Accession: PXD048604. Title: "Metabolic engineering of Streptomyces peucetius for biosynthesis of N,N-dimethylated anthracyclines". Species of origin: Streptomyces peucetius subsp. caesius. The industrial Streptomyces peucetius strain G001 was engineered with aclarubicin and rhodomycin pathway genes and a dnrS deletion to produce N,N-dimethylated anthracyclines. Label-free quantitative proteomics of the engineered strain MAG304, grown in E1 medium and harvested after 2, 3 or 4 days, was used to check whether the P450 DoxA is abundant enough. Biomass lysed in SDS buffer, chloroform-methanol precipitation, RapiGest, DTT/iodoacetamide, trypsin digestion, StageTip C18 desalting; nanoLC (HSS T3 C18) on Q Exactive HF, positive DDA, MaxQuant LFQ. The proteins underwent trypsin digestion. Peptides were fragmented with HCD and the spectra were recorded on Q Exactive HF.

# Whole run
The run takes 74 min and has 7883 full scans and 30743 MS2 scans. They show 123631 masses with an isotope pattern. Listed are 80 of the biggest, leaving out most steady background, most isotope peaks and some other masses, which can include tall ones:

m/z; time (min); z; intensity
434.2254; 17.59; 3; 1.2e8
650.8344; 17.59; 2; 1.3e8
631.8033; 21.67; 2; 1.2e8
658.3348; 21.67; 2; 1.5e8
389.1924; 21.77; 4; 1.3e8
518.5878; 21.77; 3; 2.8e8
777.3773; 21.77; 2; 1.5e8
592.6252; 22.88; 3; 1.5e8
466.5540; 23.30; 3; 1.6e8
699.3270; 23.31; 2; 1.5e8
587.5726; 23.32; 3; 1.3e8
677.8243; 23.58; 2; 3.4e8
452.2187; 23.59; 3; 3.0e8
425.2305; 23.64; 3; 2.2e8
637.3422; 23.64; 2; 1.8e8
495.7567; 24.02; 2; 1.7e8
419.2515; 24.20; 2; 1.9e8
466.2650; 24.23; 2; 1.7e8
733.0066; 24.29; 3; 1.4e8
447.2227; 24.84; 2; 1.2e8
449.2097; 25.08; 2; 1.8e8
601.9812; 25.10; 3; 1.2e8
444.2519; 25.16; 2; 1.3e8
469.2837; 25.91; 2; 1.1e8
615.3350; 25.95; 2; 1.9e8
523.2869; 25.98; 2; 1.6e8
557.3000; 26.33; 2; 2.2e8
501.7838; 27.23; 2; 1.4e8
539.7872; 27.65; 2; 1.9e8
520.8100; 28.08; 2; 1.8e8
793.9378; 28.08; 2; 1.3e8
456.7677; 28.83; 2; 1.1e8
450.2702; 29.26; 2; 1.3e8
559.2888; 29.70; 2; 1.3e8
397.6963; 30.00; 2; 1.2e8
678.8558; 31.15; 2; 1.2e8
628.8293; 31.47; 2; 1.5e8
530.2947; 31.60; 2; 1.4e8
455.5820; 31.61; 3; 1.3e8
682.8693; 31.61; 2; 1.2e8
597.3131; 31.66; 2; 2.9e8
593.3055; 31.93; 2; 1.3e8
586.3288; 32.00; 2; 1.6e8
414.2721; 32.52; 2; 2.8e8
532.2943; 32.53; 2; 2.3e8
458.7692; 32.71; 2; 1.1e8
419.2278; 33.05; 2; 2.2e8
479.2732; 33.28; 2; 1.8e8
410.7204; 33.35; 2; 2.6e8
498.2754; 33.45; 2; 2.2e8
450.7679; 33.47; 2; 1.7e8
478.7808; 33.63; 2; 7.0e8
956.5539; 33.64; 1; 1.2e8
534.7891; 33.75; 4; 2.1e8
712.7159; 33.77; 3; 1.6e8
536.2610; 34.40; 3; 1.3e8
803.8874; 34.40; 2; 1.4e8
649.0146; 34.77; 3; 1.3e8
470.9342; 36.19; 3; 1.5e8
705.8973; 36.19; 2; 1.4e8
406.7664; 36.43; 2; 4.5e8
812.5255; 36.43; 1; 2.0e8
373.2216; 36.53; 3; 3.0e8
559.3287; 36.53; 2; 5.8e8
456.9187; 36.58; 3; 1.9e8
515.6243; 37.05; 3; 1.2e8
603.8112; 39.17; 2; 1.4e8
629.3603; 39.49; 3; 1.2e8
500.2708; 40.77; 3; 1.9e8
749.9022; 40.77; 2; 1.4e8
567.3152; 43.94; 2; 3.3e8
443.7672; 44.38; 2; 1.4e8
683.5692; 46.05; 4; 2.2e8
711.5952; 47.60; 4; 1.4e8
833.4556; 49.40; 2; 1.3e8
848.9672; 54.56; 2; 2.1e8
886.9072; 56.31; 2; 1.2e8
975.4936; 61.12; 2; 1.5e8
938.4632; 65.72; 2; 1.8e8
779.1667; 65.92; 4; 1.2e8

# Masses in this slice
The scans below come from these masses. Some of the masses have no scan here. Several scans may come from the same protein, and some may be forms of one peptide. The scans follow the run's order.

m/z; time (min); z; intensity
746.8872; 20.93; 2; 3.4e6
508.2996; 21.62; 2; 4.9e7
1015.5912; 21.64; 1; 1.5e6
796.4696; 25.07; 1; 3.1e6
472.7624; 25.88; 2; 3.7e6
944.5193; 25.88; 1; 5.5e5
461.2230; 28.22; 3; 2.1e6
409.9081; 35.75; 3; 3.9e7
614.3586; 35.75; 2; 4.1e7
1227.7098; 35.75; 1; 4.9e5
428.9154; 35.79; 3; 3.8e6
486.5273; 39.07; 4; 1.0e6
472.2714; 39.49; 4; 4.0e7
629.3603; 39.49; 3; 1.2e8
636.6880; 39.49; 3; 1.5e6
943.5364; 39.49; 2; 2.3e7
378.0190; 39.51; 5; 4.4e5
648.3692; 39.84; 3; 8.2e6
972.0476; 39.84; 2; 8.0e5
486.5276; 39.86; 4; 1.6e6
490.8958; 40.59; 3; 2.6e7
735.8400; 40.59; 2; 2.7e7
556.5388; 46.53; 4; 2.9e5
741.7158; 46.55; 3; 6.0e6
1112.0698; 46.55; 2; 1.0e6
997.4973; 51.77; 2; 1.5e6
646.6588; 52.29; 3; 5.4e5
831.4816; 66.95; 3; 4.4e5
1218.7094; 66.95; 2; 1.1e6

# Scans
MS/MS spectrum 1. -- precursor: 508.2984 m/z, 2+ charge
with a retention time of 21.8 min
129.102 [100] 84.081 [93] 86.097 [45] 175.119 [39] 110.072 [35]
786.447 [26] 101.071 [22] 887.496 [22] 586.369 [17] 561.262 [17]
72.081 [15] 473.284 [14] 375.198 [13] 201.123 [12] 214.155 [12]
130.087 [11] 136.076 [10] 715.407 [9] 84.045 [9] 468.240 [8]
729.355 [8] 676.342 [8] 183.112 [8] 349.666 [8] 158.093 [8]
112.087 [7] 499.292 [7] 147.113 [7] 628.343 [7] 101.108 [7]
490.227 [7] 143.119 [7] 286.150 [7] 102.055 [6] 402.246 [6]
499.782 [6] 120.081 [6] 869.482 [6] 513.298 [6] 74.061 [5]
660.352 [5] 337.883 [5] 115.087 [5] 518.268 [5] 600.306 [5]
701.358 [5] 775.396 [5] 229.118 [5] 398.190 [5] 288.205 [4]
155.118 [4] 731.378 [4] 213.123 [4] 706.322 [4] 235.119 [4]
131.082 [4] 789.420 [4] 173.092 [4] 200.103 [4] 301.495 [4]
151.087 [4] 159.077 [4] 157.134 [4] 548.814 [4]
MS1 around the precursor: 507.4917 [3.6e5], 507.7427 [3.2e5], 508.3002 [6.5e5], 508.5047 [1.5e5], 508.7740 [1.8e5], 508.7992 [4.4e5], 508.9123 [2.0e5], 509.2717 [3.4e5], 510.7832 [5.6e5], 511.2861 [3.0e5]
Assignments: 175.119 y1; 402.246 y4; 473.284 y5; 586.369 y6; 715.407 y7; 786.447 y8; 887.496 y9; 158.093 y1-NH3; 869.482 y9-H2O; 213.123 b2-NH3; 101.108 a1; 499.292 precursor-H2O^2+; 499.782 precursor-NH3^2+; 200.103 AGA internal; 72.081 imm(V); 74.061 imm(T); 84.045 imm(E-H2O); 84.081 imm(K-NH3); 86.097 imm(L/I); 102.055 imm(E); 112.087 imm(R-NH3)
First choice: KTAELAGAVR (99%)

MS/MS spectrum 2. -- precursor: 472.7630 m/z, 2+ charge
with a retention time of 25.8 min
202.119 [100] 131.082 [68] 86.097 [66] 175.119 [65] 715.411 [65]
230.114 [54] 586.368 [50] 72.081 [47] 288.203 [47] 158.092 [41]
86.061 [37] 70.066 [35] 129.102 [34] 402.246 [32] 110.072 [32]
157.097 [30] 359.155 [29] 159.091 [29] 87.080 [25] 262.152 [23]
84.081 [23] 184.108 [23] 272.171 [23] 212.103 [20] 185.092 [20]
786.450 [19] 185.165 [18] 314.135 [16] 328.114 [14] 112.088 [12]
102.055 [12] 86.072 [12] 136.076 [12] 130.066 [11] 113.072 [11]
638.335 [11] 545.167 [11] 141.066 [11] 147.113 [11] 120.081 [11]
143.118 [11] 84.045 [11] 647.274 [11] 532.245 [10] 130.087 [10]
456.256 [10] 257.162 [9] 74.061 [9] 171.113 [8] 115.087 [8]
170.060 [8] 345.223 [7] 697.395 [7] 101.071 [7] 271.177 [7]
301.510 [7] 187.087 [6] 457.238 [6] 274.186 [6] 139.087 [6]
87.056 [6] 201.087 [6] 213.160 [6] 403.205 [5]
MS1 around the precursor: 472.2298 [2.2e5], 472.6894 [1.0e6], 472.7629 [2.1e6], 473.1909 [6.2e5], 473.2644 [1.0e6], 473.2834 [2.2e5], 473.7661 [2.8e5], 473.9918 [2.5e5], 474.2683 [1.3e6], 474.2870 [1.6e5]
Compared with scan 1, the neutral mass is about 71.07 Da lighter. The peaks in common include that scan's y1, y4, y6, y7 and y8.
Assignments: 175.119 y1; 274.186 y2; 345.223 y3; 402.246 y4; 586.368 y6; 715.411 y7; 786.450 y8; 230.114 b2; 359.155 b3; 158.092 y1-NH3; 257.162 y2-NH3; 456.256 y5-NH3; 697.395 y7-H2O; 212.103 b2-H2O; 131.082 a1; 202.119 a2; 143.118 AV-CO internal; 171.113 AV internal; 201.087 AE internal; 72.081 imm(V); 74.061 imm(T); 84.045 imm(E-H2O); 86.097 imm(L/I); 102.055 imm(E); 112.088 imm(R-NH3)
First choice: [Carbamidomethyl]-TAELAGAVR (85%); or something unlisted (15%)

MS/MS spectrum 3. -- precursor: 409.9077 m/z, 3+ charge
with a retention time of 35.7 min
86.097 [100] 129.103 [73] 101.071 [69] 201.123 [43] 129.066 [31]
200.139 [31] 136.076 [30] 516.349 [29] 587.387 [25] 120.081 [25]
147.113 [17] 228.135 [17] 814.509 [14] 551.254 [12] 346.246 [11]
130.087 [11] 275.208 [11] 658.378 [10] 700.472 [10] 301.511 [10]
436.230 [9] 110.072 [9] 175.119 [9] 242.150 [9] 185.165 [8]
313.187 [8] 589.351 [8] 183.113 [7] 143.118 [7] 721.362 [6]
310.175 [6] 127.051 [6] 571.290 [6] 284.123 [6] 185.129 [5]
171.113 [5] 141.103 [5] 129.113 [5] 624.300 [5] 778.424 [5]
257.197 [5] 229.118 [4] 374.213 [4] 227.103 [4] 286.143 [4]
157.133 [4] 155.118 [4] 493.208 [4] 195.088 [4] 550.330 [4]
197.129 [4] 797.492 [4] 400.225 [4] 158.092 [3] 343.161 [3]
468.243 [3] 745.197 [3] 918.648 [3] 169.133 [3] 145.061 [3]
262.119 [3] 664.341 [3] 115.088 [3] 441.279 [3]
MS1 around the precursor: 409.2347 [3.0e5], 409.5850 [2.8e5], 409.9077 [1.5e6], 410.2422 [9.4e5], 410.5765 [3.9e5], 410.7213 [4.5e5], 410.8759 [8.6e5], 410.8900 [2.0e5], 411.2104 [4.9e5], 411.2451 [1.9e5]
Assignments: 147.113 y1; 275.208 y2; 346.246 y3; 516.349 y5; 587.387 y6; 700.472 y7; 814.509 y8; 550.330 y11^2+; 129.066 b2; 129.103 y1-H2O; 130.087 y1-NH3; 257.197 y2-H2O; 797.492 y8-NH3; 624.300 b7-NH3; 101.071 a2; 158.092 a3; 143.118 GI-CO internal; 157.133 LA-CO internal; 171.113 GI internal; 185.129 LA internal; 200.139 AK internal; 201.123 DL-CO internal; 228.135 LN internal; 229.118 DL internal; 242.150 LAG internal; 313.187 AGIA internal; 343.161 DLN internal; 86.097 imm(L/I)
First choice: GAGDLNLAGIAKK (99%)

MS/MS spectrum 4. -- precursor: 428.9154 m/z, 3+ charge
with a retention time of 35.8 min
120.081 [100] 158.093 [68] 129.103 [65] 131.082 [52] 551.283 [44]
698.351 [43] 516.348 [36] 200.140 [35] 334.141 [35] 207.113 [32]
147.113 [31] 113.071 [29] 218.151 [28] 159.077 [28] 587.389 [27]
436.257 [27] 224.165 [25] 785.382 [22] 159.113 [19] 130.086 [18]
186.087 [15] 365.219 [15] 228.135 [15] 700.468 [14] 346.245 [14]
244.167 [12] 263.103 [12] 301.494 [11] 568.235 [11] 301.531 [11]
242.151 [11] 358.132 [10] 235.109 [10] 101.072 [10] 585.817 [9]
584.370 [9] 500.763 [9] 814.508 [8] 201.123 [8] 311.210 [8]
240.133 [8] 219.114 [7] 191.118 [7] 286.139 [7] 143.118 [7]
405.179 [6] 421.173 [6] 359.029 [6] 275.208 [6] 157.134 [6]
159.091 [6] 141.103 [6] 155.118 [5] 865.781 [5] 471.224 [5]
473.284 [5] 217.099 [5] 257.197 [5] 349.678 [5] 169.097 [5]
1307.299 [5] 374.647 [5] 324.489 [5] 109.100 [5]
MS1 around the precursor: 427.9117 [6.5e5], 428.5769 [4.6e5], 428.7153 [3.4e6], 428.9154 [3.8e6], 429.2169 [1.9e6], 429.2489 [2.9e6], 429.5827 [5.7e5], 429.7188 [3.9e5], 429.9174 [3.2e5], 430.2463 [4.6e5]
Against scan 3, this peptide measures about 57.02 Da heavier. Recurring here: scan 3's y1, y2, y3, y5, y6, y7 and y8. Shifted by that mass: scan 3's b2 to 186.087.
Assignments: 147.113 y1; 275.208 y2; 346.245 y3; 516.348 y5; 587.389 y6; 700.468 y7; 814.508 y8; 186.087 b2; 358.132 b4; 471.224 b5; 698.351 b7; 129.103 y1-H2O; 130.086 y1-NH3; 257.197 y2-H2O; 568.235 b6-NH3; 158.093 a2; 242.151 LAG internal; 286.139 GDL internal
First choice: [Carbamidomethyl]-GAGDLNLAGIAKK (65%); or something unlisted (35%)

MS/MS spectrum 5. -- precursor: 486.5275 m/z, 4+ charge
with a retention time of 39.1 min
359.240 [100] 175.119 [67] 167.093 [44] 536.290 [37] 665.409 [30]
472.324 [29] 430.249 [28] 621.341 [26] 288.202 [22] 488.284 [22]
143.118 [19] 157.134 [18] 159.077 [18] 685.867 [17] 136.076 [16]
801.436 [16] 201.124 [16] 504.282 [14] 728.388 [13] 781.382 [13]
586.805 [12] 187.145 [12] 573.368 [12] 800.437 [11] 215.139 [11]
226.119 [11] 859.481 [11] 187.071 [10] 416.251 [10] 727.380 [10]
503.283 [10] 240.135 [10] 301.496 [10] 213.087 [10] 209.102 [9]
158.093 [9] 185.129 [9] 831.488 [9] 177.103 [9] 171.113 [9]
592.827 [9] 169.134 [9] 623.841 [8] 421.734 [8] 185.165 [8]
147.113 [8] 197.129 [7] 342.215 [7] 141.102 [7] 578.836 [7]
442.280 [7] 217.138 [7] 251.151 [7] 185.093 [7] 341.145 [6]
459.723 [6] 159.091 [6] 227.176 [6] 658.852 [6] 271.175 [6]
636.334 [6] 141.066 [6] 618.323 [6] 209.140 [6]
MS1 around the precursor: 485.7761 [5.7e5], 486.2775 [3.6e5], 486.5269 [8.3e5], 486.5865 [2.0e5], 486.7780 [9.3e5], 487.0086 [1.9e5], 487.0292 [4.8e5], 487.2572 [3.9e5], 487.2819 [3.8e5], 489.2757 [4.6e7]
Assignments: 175.119 y1; 288.202 y2; 359.240 y3; 472.324 y4; 573.368 y5; 665.409 b6; 859.481 b7; 430.249 b7^2+; 536.290 b9^2+; 592.827 b10^2+; 621.341 b11^2+; 685.867 b12^2+; 158.093 y1-NH3; 271.175 y2-NH3; 342.215 y3-NH3; 421.734 b7-NH3^2+; 727.380 b13-H2O^2+; 143.118 LG-CO internal; 157.134 IA-CO internal; 159.077 GE-CO internal; 169.134 PV-CO internal; 171.113 LG internal; 185.093 PD-CO internal; 185.129 IA internal; 187.071 GE internal; 187.145 TI-CO internal; 197.129 PV internal; 213.087 PD internal; 215.139 TI internal
First choice: RPVVVNH[Carbamidomethyl]PDLGETIAIR (75%); or [Carbamidomethyl]-RPVVVNHPDLGETIAIR (15%)

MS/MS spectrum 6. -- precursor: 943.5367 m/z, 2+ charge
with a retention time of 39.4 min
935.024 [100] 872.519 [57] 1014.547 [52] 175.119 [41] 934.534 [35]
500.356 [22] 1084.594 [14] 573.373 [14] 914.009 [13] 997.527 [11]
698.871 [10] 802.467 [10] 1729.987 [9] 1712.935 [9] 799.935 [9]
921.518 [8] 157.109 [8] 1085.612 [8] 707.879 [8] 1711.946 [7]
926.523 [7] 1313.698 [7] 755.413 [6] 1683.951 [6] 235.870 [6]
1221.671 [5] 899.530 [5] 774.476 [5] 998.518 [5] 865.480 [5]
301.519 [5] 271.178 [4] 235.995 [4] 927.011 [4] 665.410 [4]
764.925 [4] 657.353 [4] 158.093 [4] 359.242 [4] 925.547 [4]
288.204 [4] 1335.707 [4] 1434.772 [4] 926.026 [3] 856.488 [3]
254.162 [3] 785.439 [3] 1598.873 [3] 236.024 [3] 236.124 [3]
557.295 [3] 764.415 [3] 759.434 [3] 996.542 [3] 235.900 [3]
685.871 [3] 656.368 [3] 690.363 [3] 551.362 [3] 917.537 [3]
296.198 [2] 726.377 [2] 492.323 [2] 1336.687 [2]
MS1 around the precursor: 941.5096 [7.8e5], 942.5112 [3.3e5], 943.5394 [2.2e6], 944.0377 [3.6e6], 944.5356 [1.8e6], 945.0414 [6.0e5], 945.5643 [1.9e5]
Assignments: 175.119 y1; 288.204 y2; 359.242 y3; 573.373 y5; 759.434 y7; 872.519 y8; 1084.594 y10; 1221.671 y11; 1335.707 y12; 1434.772 y13; 1729.987 y16; 865.480 y16^2+; 254.162 b2; 551.362 b5; 665.410 b6; 802.467 b7; 899.530 b8; 1014.547 b9; 1313.698 b12; 657.353 b12^2+; 707.879 b13^2+; 764.415 b14^2+; 1598.873 b15; 799.935 b15^2+; 1711.946 b16; 856.488 b16^2+; 157.109 y1-H2O; 158.093 y1-NH3; 271.178 y2-NH3; 1712.935 y16-NH3; 785.439 b7-NH3; 996.542 b9-H2O; 997.527 b9-NH3; 698.871 b13-H2O^2+; 755.413 b14-H2O^2+; 774.476 a7; 1683.951 a16; 934.534 precursor-H2O^2+; 935.024 precursor-NH3^2+; 296.198 PVV internal
First choice: RPVVVNHPDLGETIAIR (99%)

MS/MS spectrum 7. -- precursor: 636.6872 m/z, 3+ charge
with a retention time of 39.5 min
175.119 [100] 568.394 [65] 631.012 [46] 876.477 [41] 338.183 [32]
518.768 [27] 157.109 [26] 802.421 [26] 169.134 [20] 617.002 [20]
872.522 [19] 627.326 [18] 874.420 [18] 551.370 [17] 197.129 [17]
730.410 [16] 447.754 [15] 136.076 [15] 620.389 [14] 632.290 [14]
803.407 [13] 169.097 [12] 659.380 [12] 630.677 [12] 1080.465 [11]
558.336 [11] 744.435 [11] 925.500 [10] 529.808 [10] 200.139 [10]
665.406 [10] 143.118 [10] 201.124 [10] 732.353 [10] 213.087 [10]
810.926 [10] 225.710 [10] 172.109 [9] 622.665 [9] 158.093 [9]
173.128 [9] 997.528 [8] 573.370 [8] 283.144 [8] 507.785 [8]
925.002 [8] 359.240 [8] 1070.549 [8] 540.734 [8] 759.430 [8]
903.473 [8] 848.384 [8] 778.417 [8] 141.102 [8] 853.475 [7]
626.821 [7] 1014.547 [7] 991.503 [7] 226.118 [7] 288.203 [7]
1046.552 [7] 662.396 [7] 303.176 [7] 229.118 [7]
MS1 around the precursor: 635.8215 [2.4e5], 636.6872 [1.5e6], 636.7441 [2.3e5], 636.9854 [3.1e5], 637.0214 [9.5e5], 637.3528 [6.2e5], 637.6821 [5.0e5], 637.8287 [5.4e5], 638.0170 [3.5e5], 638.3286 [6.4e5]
Compared with scan 6, the neutral mass is about 21.98 Da heavier. Recurring here: scan 6's b5, b6, y1, y2, y3, y5, y7 and y8. Moved by the same mass, divided by the ion's charge: scan 6's b15^2+ to 810.926, y16^2+ to 876.477.
Assignments: 175.119 y1; 288.203 y2; 359.240 y3; 573.370 y5; 759.430 y7; 872.522 y8; 778.417 y14^2+; 876.477 y16^2+; 551.370 b5; 665.406 b6; 518.768 b9^2+; 810.926 b15^2+; 157.109 y1-H2O; 158.093 y1-NH3; 802.421 b15-NH3^2+; 630.677 precursor-H2O^3+; 631.012 precursor-NH3^3+
First choice: RPVVVNHPDLGETIAIR and a sodium ion in place of a proton (+21.982 Da), position not fixed by the fragments (90%)

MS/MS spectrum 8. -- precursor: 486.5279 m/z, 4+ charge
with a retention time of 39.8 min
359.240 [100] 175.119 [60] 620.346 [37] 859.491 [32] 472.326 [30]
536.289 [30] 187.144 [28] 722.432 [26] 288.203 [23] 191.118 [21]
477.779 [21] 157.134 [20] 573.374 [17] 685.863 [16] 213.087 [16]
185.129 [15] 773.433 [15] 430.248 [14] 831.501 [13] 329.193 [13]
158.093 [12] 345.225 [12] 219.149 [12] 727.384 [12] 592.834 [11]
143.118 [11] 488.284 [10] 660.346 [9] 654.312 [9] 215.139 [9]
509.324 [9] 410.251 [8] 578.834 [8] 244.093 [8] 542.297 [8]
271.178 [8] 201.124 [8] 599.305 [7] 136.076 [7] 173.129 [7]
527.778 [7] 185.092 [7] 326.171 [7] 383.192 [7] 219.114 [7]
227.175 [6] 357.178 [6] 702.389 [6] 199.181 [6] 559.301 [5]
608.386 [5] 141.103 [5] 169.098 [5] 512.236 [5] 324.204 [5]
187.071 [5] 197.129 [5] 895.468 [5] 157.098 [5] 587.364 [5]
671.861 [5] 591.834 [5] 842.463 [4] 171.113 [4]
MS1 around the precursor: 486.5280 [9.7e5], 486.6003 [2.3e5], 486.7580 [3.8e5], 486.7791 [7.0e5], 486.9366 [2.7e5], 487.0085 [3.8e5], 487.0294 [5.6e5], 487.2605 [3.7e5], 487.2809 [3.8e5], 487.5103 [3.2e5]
Relative to scan 6, the neutral mass is about 57.02 Da heavier. Shared peaks include that scan's y1, y2, y3 and y5. Shifted by that mass, divided by the ion's charge: that scan's b5 to 608.386, b6 to 722.432, b7 to 859.491, b12^2+ to 685.863.
Assignments: 175.119 y1; 288.203 y2; 359.240 y3; 472.326 y4; 573.374 y5; 410.251 b3; 509.324 b4; 608.386 b5; 722.432 b6; 859.491 b7; 430.248 b7^2+; 536.289 b9^2+; 592.834 b10^2+; 685.863 b12^2+; 158.093 y1-NH3; 271.178 y2-NH3; 842.463 b7-NH3; 527.778 b9-NH3^2+; 727.384 b13-H2O^2+; 831.501 a7; 143.118 LG-CO internal; 157.134 IA-CO internal; 171.113 LG internal; 185.092 PD-CO internal; 185.129 IA internal; 187.071 GE internal; 187.144 TI-CO internal; 197.129 PV internal; 213.087 PD internal; 215.139 TI internal; 326.171 PDL internal; 383.192 PDLG internal; 512.236 PDLGE internal
First choice: [Carbamidomethyl]-RPVVVNHPDLGETIAIR (70%); or something unlisted (30%)

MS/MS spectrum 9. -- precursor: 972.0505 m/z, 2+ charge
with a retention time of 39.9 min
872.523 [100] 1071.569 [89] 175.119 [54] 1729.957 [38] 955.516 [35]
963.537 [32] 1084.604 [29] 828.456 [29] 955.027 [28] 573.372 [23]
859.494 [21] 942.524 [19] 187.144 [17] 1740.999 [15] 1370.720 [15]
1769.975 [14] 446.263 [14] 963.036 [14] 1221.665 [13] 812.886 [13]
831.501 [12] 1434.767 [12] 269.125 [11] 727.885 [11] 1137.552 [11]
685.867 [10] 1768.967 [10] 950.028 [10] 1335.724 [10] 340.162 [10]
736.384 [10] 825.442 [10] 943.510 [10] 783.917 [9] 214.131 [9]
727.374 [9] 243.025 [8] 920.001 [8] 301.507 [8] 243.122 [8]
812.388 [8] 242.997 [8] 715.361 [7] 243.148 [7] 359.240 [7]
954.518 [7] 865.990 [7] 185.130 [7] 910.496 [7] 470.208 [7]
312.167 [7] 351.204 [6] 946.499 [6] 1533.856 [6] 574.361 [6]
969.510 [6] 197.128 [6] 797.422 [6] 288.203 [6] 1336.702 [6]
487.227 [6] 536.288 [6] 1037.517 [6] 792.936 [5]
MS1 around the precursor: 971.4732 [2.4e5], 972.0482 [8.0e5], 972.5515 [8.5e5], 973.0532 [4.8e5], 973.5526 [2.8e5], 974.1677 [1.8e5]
Relative to scan 6, this peptide measures about 57.03 Da heavier. Recurring here: that scan's y3, y5, y8, y10, y11, y12, y13 and y16. Shifted by that mass, divided by the ion's charge: that scan's b7 to 859.494, b9 to 1071.569, b12 to 1370.720, b12^2+ to 685.867, b13^2+ to 736.384.
Assignments: 175.119 y1; 288.203 y2; 359.240 y3; 573.372 y5; 872.523 y8; 1084.604 y10; 1221.665 y11; 1335.724 y12; 1434.767 y13; 1533.856 y14; 1729.957 y16; 214.131 b1; 859.494 b7; 1071.569 b9; 536.288 b9^2+; 1370.720 b12; 685.867 b12^2+; 736.384 b13^2+; 792.936 b14^2+; 828.456 b15^2+; 1768.967 b16; 727.374 b13-H2O^2+; 727.885 b13-NH3^2+; 783.917 b14-H2O^2+; 831.501 a7; 963.036 precursor-H2O^2+; 963.537 precursor-NH3^2+; 185.130 IA internal; 197.128 PV internal; 1769.975 b16 isotope
First choice: [Carbamidomethyl]-RPVVVNHPDLGETIAIR (85%); or something unlisted (15%)

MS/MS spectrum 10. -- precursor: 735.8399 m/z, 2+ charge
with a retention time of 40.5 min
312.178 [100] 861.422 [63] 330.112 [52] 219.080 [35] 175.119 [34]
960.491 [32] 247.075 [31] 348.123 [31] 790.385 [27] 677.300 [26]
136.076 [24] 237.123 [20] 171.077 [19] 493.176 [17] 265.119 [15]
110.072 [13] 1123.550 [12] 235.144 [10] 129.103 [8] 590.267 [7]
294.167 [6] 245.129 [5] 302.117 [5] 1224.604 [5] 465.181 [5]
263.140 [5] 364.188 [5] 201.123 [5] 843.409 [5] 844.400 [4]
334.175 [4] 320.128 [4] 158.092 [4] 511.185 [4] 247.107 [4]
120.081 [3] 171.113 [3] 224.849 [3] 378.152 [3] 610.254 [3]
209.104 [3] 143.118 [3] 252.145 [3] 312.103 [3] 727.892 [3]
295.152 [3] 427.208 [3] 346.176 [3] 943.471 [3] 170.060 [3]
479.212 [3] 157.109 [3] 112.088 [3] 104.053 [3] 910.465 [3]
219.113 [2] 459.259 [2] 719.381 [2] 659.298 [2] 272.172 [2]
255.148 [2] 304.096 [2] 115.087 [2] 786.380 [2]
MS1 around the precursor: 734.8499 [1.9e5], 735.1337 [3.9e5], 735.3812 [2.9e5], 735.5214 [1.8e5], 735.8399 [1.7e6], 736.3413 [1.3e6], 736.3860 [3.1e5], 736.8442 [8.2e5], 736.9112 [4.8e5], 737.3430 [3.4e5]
Assignments: 175.119 y1; 312.178 y2; 427.208 y3; 590.267 y4; 677.300 y5; 790.385 y6; 861.422 y7; 960.491 y8; 1123.550 y9; 1224.604 y10; 247.075 b2; 348.123 b3; 511.185 b4; 610.254 b5; 157.109 y1-H2O; 158.092 y1-NH3; 294.167 y2-H2O; 295.152 y2-NH3; 843.409 y7-H2O; 844.400 y7-NH3; 943.471 y8-NH3; 330.112 b3-H2O; 493.176 b4-H2O; 219.080 a2; 320.128 a3; 143.118 VA-CO internal; 171.113 VA internal; 201.123 LS internal; 235.144 YV-CO internal; 237.123 TY-CO internal; 247.107 TY-H2O internal; 263.140 YV internal; 265.119 TY internal; 334.175 YVA internal; 346.176 TYV-H2O internal; 364.188 TYV internal; 479.212 LSYD internal; 104.053 imm(M); 110.072 imm(H); 112.088 imm(R-NH3); 136.076 imm(Y)
First choice: DMTYVALSYDHR (99%)

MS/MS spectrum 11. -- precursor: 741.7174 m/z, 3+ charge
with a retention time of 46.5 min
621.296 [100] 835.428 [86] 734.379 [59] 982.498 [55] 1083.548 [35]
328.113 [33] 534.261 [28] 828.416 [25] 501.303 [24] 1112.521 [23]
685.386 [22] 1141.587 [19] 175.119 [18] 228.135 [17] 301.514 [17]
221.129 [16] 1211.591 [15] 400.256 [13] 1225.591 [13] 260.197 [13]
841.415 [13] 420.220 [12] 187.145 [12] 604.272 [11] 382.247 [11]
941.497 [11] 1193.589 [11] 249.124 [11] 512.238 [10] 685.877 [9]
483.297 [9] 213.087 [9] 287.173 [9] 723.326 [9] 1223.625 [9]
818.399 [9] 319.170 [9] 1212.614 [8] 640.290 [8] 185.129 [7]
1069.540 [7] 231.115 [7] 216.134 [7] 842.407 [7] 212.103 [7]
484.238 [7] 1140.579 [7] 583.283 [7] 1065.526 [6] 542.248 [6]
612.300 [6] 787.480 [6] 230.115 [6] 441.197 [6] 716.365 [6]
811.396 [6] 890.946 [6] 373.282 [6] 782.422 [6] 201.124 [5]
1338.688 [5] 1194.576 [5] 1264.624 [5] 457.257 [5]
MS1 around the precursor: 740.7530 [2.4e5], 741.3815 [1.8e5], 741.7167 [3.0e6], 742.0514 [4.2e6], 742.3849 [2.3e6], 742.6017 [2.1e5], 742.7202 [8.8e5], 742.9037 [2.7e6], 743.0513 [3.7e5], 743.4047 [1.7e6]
Assignments: 175.119 y1; 319.170 y3; 420.220 y4; 534.261 y5; 621.296 y6; 734.379 y7; 835.428 y8; 982.498 y9; 1083.548 y10; 1211.591 y12; 287.173 b3; 400.256 b4; 501.303 b5; 828.416 b8; 941.497 b9; 1069.540 b11; 1140.579 b12; 604.272 y6-NH3; 716.365 y7-H2O; 818.399 y8-NH3; 1065.526 y10-H2O; 1193.589 y12-H2O; 1194.576 y12-NH3; 1264.624 y13-H2O; 382.247 b4-H2O; 483.297 b5-H2O; 811.396 b8-NH3; 1223.625 b13-H2O; 185.129 LA internal; 201.124 IS internal; 212.103 GAT-H2O internal; 213.087 PD internal; 216.134 SK internal; 221.129 TF-CO internal; 230.115 GAT internal; 231.115 TF-H2O internal; 249.124 TF internal; 328.113 PDD internal; 441.197 PDDL internal; 512.238 PDDLA internal
First choice: ASKITPDDLAGATFTISNTGSR (99%)

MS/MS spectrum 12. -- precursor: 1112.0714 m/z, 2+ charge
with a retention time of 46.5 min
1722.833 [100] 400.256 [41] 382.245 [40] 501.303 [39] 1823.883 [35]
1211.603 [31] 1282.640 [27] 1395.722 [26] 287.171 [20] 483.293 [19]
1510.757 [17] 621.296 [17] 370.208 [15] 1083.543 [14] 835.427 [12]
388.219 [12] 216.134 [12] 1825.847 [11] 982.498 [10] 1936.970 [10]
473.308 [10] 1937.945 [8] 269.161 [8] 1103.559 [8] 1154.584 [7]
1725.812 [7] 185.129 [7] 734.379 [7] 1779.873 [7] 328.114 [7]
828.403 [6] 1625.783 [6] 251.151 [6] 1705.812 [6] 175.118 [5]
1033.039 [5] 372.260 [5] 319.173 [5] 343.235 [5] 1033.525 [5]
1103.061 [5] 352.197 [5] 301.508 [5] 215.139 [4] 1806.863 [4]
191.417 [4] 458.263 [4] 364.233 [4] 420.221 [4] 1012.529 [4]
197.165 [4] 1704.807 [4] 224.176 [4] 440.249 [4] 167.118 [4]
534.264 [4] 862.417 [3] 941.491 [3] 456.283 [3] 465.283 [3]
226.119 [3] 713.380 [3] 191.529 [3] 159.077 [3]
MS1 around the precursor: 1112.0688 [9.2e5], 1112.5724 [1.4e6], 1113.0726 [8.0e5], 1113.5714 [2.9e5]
The same neutral mass as scan 11, in a different charge state and at about the same time. Shared peaks include scan 11's y4, y5, y6, y7, y8, y9, y10 and y12.
Assignments: 175.118 y1; 319.173 y3; 420.221 y4; 534.264 y5; 621.296 y6; 734.379 y7; 835.427 y8; 982.498 y9; 1083.543 y10; 1154.584 y11; 1211.603 y12; 1282.640 y13; 1395.722 y14; 1510.757 y15; 1625.783 y16; 1722.833 y17; 1823.883 y18; 1936.970 y19; 1033.039 y20^2+; 159.077 b2; 287.171 b3; 400.256 b4; 501.303 b5; 713.380 b7; 828.403 b8; 941.491 b9; 1012.529 b10; 1704.807 y17-H2O; 1705.812 y17-NH3; 1806.863 y18-NH3; 269.161 b3-H2O; 382.245 b4-H2O; 483.293 b5-H2O; 372.260 a4; 473.308 a5; 1103.061 precursor-H2O^2+; 1103.559 precursor-NH3^2+; 185.129 LA internal; 215.139 IT internal; 216.134 SK internal; 328.114 PDD internal; 343.235 KIT internal
First choice: ASKITPDDLAGATFTISNTGSR (99%)

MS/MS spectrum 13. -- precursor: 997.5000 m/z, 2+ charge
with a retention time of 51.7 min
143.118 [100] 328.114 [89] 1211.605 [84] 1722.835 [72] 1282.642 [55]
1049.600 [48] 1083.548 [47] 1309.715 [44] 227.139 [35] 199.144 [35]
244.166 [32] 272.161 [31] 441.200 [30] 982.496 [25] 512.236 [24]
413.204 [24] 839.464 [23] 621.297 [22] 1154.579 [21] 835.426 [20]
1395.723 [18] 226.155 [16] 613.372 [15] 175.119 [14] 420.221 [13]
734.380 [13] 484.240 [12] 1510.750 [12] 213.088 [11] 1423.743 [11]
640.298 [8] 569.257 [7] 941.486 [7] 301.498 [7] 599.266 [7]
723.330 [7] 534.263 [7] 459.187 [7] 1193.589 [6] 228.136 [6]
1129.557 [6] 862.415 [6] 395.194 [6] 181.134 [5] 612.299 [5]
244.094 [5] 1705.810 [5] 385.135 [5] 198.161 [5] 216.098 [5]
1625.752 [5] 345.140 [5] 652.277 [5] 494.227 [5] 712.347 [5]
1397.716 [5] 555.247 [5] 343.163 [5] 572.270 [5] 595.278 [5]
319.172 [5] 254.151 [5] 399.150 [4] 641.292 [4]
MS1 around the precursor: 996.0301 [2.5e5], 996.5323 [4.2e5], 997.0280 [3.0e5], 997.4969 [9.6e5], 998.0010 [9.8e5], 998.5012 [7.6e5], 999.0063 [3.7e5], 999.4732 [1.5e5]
Against scan 12, the neutral mass is about 229.14 Da lighter. The peaks in common include scan 12's y9, y10, y11, y12, y13, y14, y15 and y17. Moved by the same mass: scan 12's b5 to 272.161 (b2 here), b7 to 484.240 (b4 here), b8 to 599.266 (b5 here), b9 to 712.347 (b6 here).
Assignments: 175.119 y1; 319.172 y3; 420.221 y4; 534.263 y5; 621.297 y6; 734.380 y7; 835.426 y8; 982.496 y9; 1083.548 y10; 1154.579 y11; 1211.605 y12; 1282.642 y13; 1395.723 y14; 1510.750 y15; 1722.835 y17; 272.161 b2; 484.240 b4; 599.266 b5; 712.347 b6; 1193.589 y12-H2O; 1705.810 y17-NH3; 254.151 b2-H2O; 143.118 a1; 244.166 a2; 213.088 PD internal; 216.098 NT internal; 328.114 PDD internal; 441.200 PDDL internal; 512.236 PDDLA internal; 569.257 PDDLAG internal
First choice: [Carbamidomethyl]-ITPDDLAGATFTISNTGSR (70%); or something unlisted (30%)

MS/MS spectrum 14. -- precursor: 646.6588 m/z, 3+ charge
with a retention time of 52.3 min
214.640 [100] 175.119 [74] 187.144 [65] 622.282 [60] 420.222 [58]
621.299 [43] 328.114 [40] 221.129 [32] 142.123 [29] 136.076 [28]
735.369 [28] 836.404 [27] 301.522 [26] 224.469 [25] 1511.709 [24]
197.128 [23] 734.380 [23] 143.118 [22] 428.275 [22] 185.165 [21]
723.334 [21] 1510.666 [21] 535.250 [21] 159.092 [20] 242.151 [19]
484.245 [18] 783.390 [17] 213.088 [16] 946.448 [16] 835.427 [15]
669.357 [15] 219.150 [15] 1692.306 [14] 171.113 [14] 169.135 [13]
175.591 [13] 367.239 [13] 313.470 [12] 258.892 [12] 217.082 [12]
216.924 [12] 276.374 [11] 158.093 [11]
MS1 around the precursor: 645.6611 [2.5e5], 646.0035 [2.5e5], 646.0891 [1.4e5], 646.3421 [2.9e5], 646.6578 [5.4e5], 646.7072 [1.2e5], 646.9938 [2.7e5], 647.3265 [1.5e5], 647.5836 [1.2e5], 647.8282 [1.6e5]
Assignments: 175.119 y1; 420.222 y4; 535.250 y5; 622.282 y6; 735.369 y7; 836.404 y8; 783.390 b8; 158.093 y1-NH3; 197.128 b2-H2O; 187.144 a2; 242.151 LAG internal; 328.114 PDD internal
First choice: ITPDDLAGATFTISN[Deamidated]TGSR (80%); or ITPDDLAGATFTISNTGSR selected as M+1 (10%)

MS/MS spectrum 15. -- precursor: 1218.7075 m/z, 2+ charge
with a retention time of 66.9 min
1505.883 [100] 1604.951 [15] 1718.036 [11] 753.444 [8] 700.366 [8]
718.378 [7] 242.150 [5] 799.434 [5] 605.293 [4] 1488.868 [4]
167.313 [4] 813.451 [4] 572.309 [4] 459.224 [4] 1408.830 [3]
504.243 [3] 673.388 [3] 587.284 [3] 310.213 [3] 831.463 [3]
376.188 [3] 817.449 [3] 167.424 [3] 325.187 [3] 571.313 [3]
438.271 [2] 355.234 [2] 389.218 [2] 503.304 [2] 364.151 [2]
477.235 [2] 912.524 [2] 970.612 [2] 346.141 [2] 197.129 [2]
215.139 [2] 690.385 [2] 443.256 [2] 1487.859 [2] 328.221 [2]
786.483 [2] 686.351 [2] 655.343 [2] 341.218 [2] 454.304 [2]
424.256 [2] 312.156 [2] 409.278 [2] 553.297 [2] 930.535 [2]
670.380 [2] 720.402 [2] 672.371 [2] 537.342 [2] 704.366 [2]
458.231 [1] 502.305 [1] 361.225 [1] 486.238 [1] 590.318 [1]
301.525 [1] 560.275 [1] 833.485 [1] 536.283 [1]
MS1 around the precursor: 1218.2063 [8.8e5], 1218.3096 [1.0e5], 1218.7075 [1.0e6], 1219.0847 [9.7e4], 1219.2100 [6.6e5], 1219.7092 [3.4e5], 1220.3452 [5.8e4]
Assignments: 786.483 y8; 970.612 y10; 1408.830 y14; 1505.883 y15; 753.444 y15^2+; 1604.951 y16; 1718.036 y17; 242.150 b3; 389.218 b4; 504.243 b5; 605.293 b6; 718.378 b7; 831.463 b8; 930.535 b9; 1487.859 y15-H2O; 1488.868 y15-NH3; 486.238 b5-H2O; 587.284 b6-H2O; 700.366 b7-H2O; 813.451 b8-H2O; 912.524 b9-H2O; 361.225 a4; 690.385 a7; 197.129 VP internal; 215.139 TI internal; 310.213 IVP internal; 328.221 TII internal; 341.218 LGIG internal; 346.141 FDT-H2O internal; 355.234 AILG internal; 364.151 FDT internal; 376.188 LFD internal; 477.235 LFDT internal; 536.283 PPNQV internal
First choice: GALFDTIIVPPNQVAILGIGATVR selected as M+1 (90%)

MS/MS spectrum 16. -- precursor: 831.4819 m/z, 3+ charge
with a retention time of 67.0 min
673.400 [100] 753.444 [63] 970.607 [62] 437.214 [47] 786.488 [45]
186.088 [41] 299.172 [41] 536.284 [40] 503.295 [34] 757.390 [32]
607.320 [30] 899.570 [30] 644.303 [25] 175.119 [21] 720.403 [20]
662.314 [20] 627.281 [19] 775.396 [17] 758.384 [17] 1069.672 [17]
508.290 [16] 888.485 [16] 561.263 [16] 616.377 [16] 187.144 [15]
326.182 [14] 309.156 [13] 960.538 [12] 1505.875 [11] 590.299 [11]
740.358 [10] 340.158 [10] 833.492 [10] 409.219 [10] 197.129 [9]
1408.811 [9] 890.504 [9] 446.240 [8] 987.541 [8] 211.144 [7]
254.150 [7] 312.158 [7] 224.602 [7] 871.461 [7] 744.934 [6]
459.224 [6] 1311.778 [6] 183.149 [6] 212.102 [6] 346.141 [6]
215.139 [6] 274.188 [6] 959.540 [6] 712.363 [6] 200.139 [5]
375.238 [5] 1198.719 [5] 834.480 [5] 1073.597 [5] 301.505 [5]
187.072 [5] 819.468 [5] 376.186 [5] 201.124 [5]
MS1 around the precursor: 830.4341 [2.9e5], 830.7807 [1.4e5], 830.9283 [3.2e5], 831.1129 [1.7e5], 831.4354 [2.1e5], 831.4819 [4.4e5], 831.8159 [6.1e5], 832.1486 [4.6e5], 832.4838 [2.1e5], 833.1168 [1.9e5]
Assignments: 175.119 y1; 274.188 y2; 375.238 y3; 503.295 y5; 616.377 y6; 673.400 y7; 786.488 y8; 899.570 y9; 970.607 y10; 1069.672 y11; 1311.778 y13; 1505.875 y15; 753.444 y15^2+; 186.088 b2; 299.172 b3; 446.240 b4; 561.263 b5; 662.314 b6; 775.396 b7; 888.485 b8; 744.934 y15-NH3^2+; 644.303 b6-H2O; 757.390 b7-H2O; 187.144 TI-CO internal; 197.129 VP internal; 201.124 TV internal; 212.102 PN internal; 215.139 TI internal; 309.156 PPN internal; 376.186 LFD internal; 437.214 PPNQ internal; 536.284 PPNQV internal; 607.320 PPNQVA internal
First choice: [Carbamidomethyl]-GALFDTIIVPPNQVAILGIGATVR (75%); or something unlisted (25%)

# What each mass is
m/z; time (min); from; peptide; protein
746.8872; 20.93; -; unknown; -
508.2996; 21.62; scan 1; KTAELAGAVR; sucB
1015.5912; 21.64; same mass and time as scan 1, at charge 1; KTAELAGAVR; sucB
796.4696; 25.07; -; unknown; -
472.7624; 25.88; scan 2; [Carbamidomethyl]-TAELAGAVR; sucB
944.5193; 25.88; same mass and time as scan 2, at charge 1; [Carbamidomethyl]-TAELAGAVR; sucB
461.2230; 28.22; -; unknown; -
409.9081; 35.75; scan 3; GAGDLNLAGIAKK; sucB
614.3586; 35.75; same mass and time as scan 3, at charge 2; GAGDLNLAGIAKK; sucB
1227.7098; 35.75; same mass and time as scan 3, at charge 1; GAGDLNLAGIAKK; sucB
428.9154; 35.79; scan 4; [Carbamidomethyl]-GAGDLNLAGIAKK (uncertain); sucB, if the peptide is right
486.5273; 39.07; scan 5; RPVVVNH[Carbamidomethyl]PDLGETIAIR (site uncertain); sucB
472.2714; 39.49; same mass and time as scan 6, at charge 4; RPVVVNHPDLGETIAIR; sucB
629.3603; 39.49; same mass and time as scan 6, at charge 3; RPVVVNHPDLGETIAIR; sucB
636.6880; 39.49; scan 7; RPVVVNHPDLGETIAIR, carrying a sodium ion in place of a proton (+21.982 Da) at an undetermined site; sucB
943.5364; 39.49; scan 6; RPVVVNHPDLGETIAIR; sucB
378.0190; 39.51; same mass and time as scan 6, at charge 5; RPVVVNHPDLGETIAIR; sucB
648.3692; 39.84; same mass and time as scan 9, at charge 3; [Carbamidomethyl]-RPVVVNHPDLGETIAIR; sucB
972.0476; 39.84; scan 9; [Carbamidomethyl]-RPVVVNHPDLGETIAIR; sucB
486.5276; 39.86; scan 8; [Carbamidomethyl]-RPVVVNHPDLGETIAIR (uncertain); sucB, if the peptide is right
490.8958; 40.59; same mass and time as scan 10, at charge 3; DMTYVALSYDHR; sucB
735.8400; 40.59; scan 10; DMTYVALSYDHR; sucB
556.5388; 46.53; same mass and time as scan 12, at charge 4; ASKITPDDLAGATFTISNTGSR; sucB
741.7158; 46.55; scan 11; ASKITPDDLAGATFTISNTGSR; sucB
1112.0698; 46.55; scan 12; ASKITPDDLAGATFTISNTGSR; sucB
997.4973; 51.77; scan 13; [Carbamidomethyl]-ITPDDLAGATFTISNTGSR (uncertain); sucB, if the peptide is right
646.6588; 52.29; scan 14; ITPDDLAGATFTISN[Deamidated]TGSR (uncertain); sucB
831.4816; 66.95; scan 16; [Carbamidomethyl]-GALFDTIIVPPNQVAILGIGATVR (uncertain); sucB, if the peptide is right
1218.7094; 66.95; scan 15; GALFDTIIVPPNQVAILGIGATVR selected as M+1; sucB

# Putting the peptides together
- Scans 1, 2, 3, 5, 6, 7, 9, 10, 11, 12, 14 and 15: 8 peptides of Dihydrolipoamide acetyltransferase component of pyruvate dehydrogenase complex (sucB, A0ABY6I6W8). These scans cover residues 482-578 of its 607 residues. Scans 4, 8, 13 and 16 may belong here too.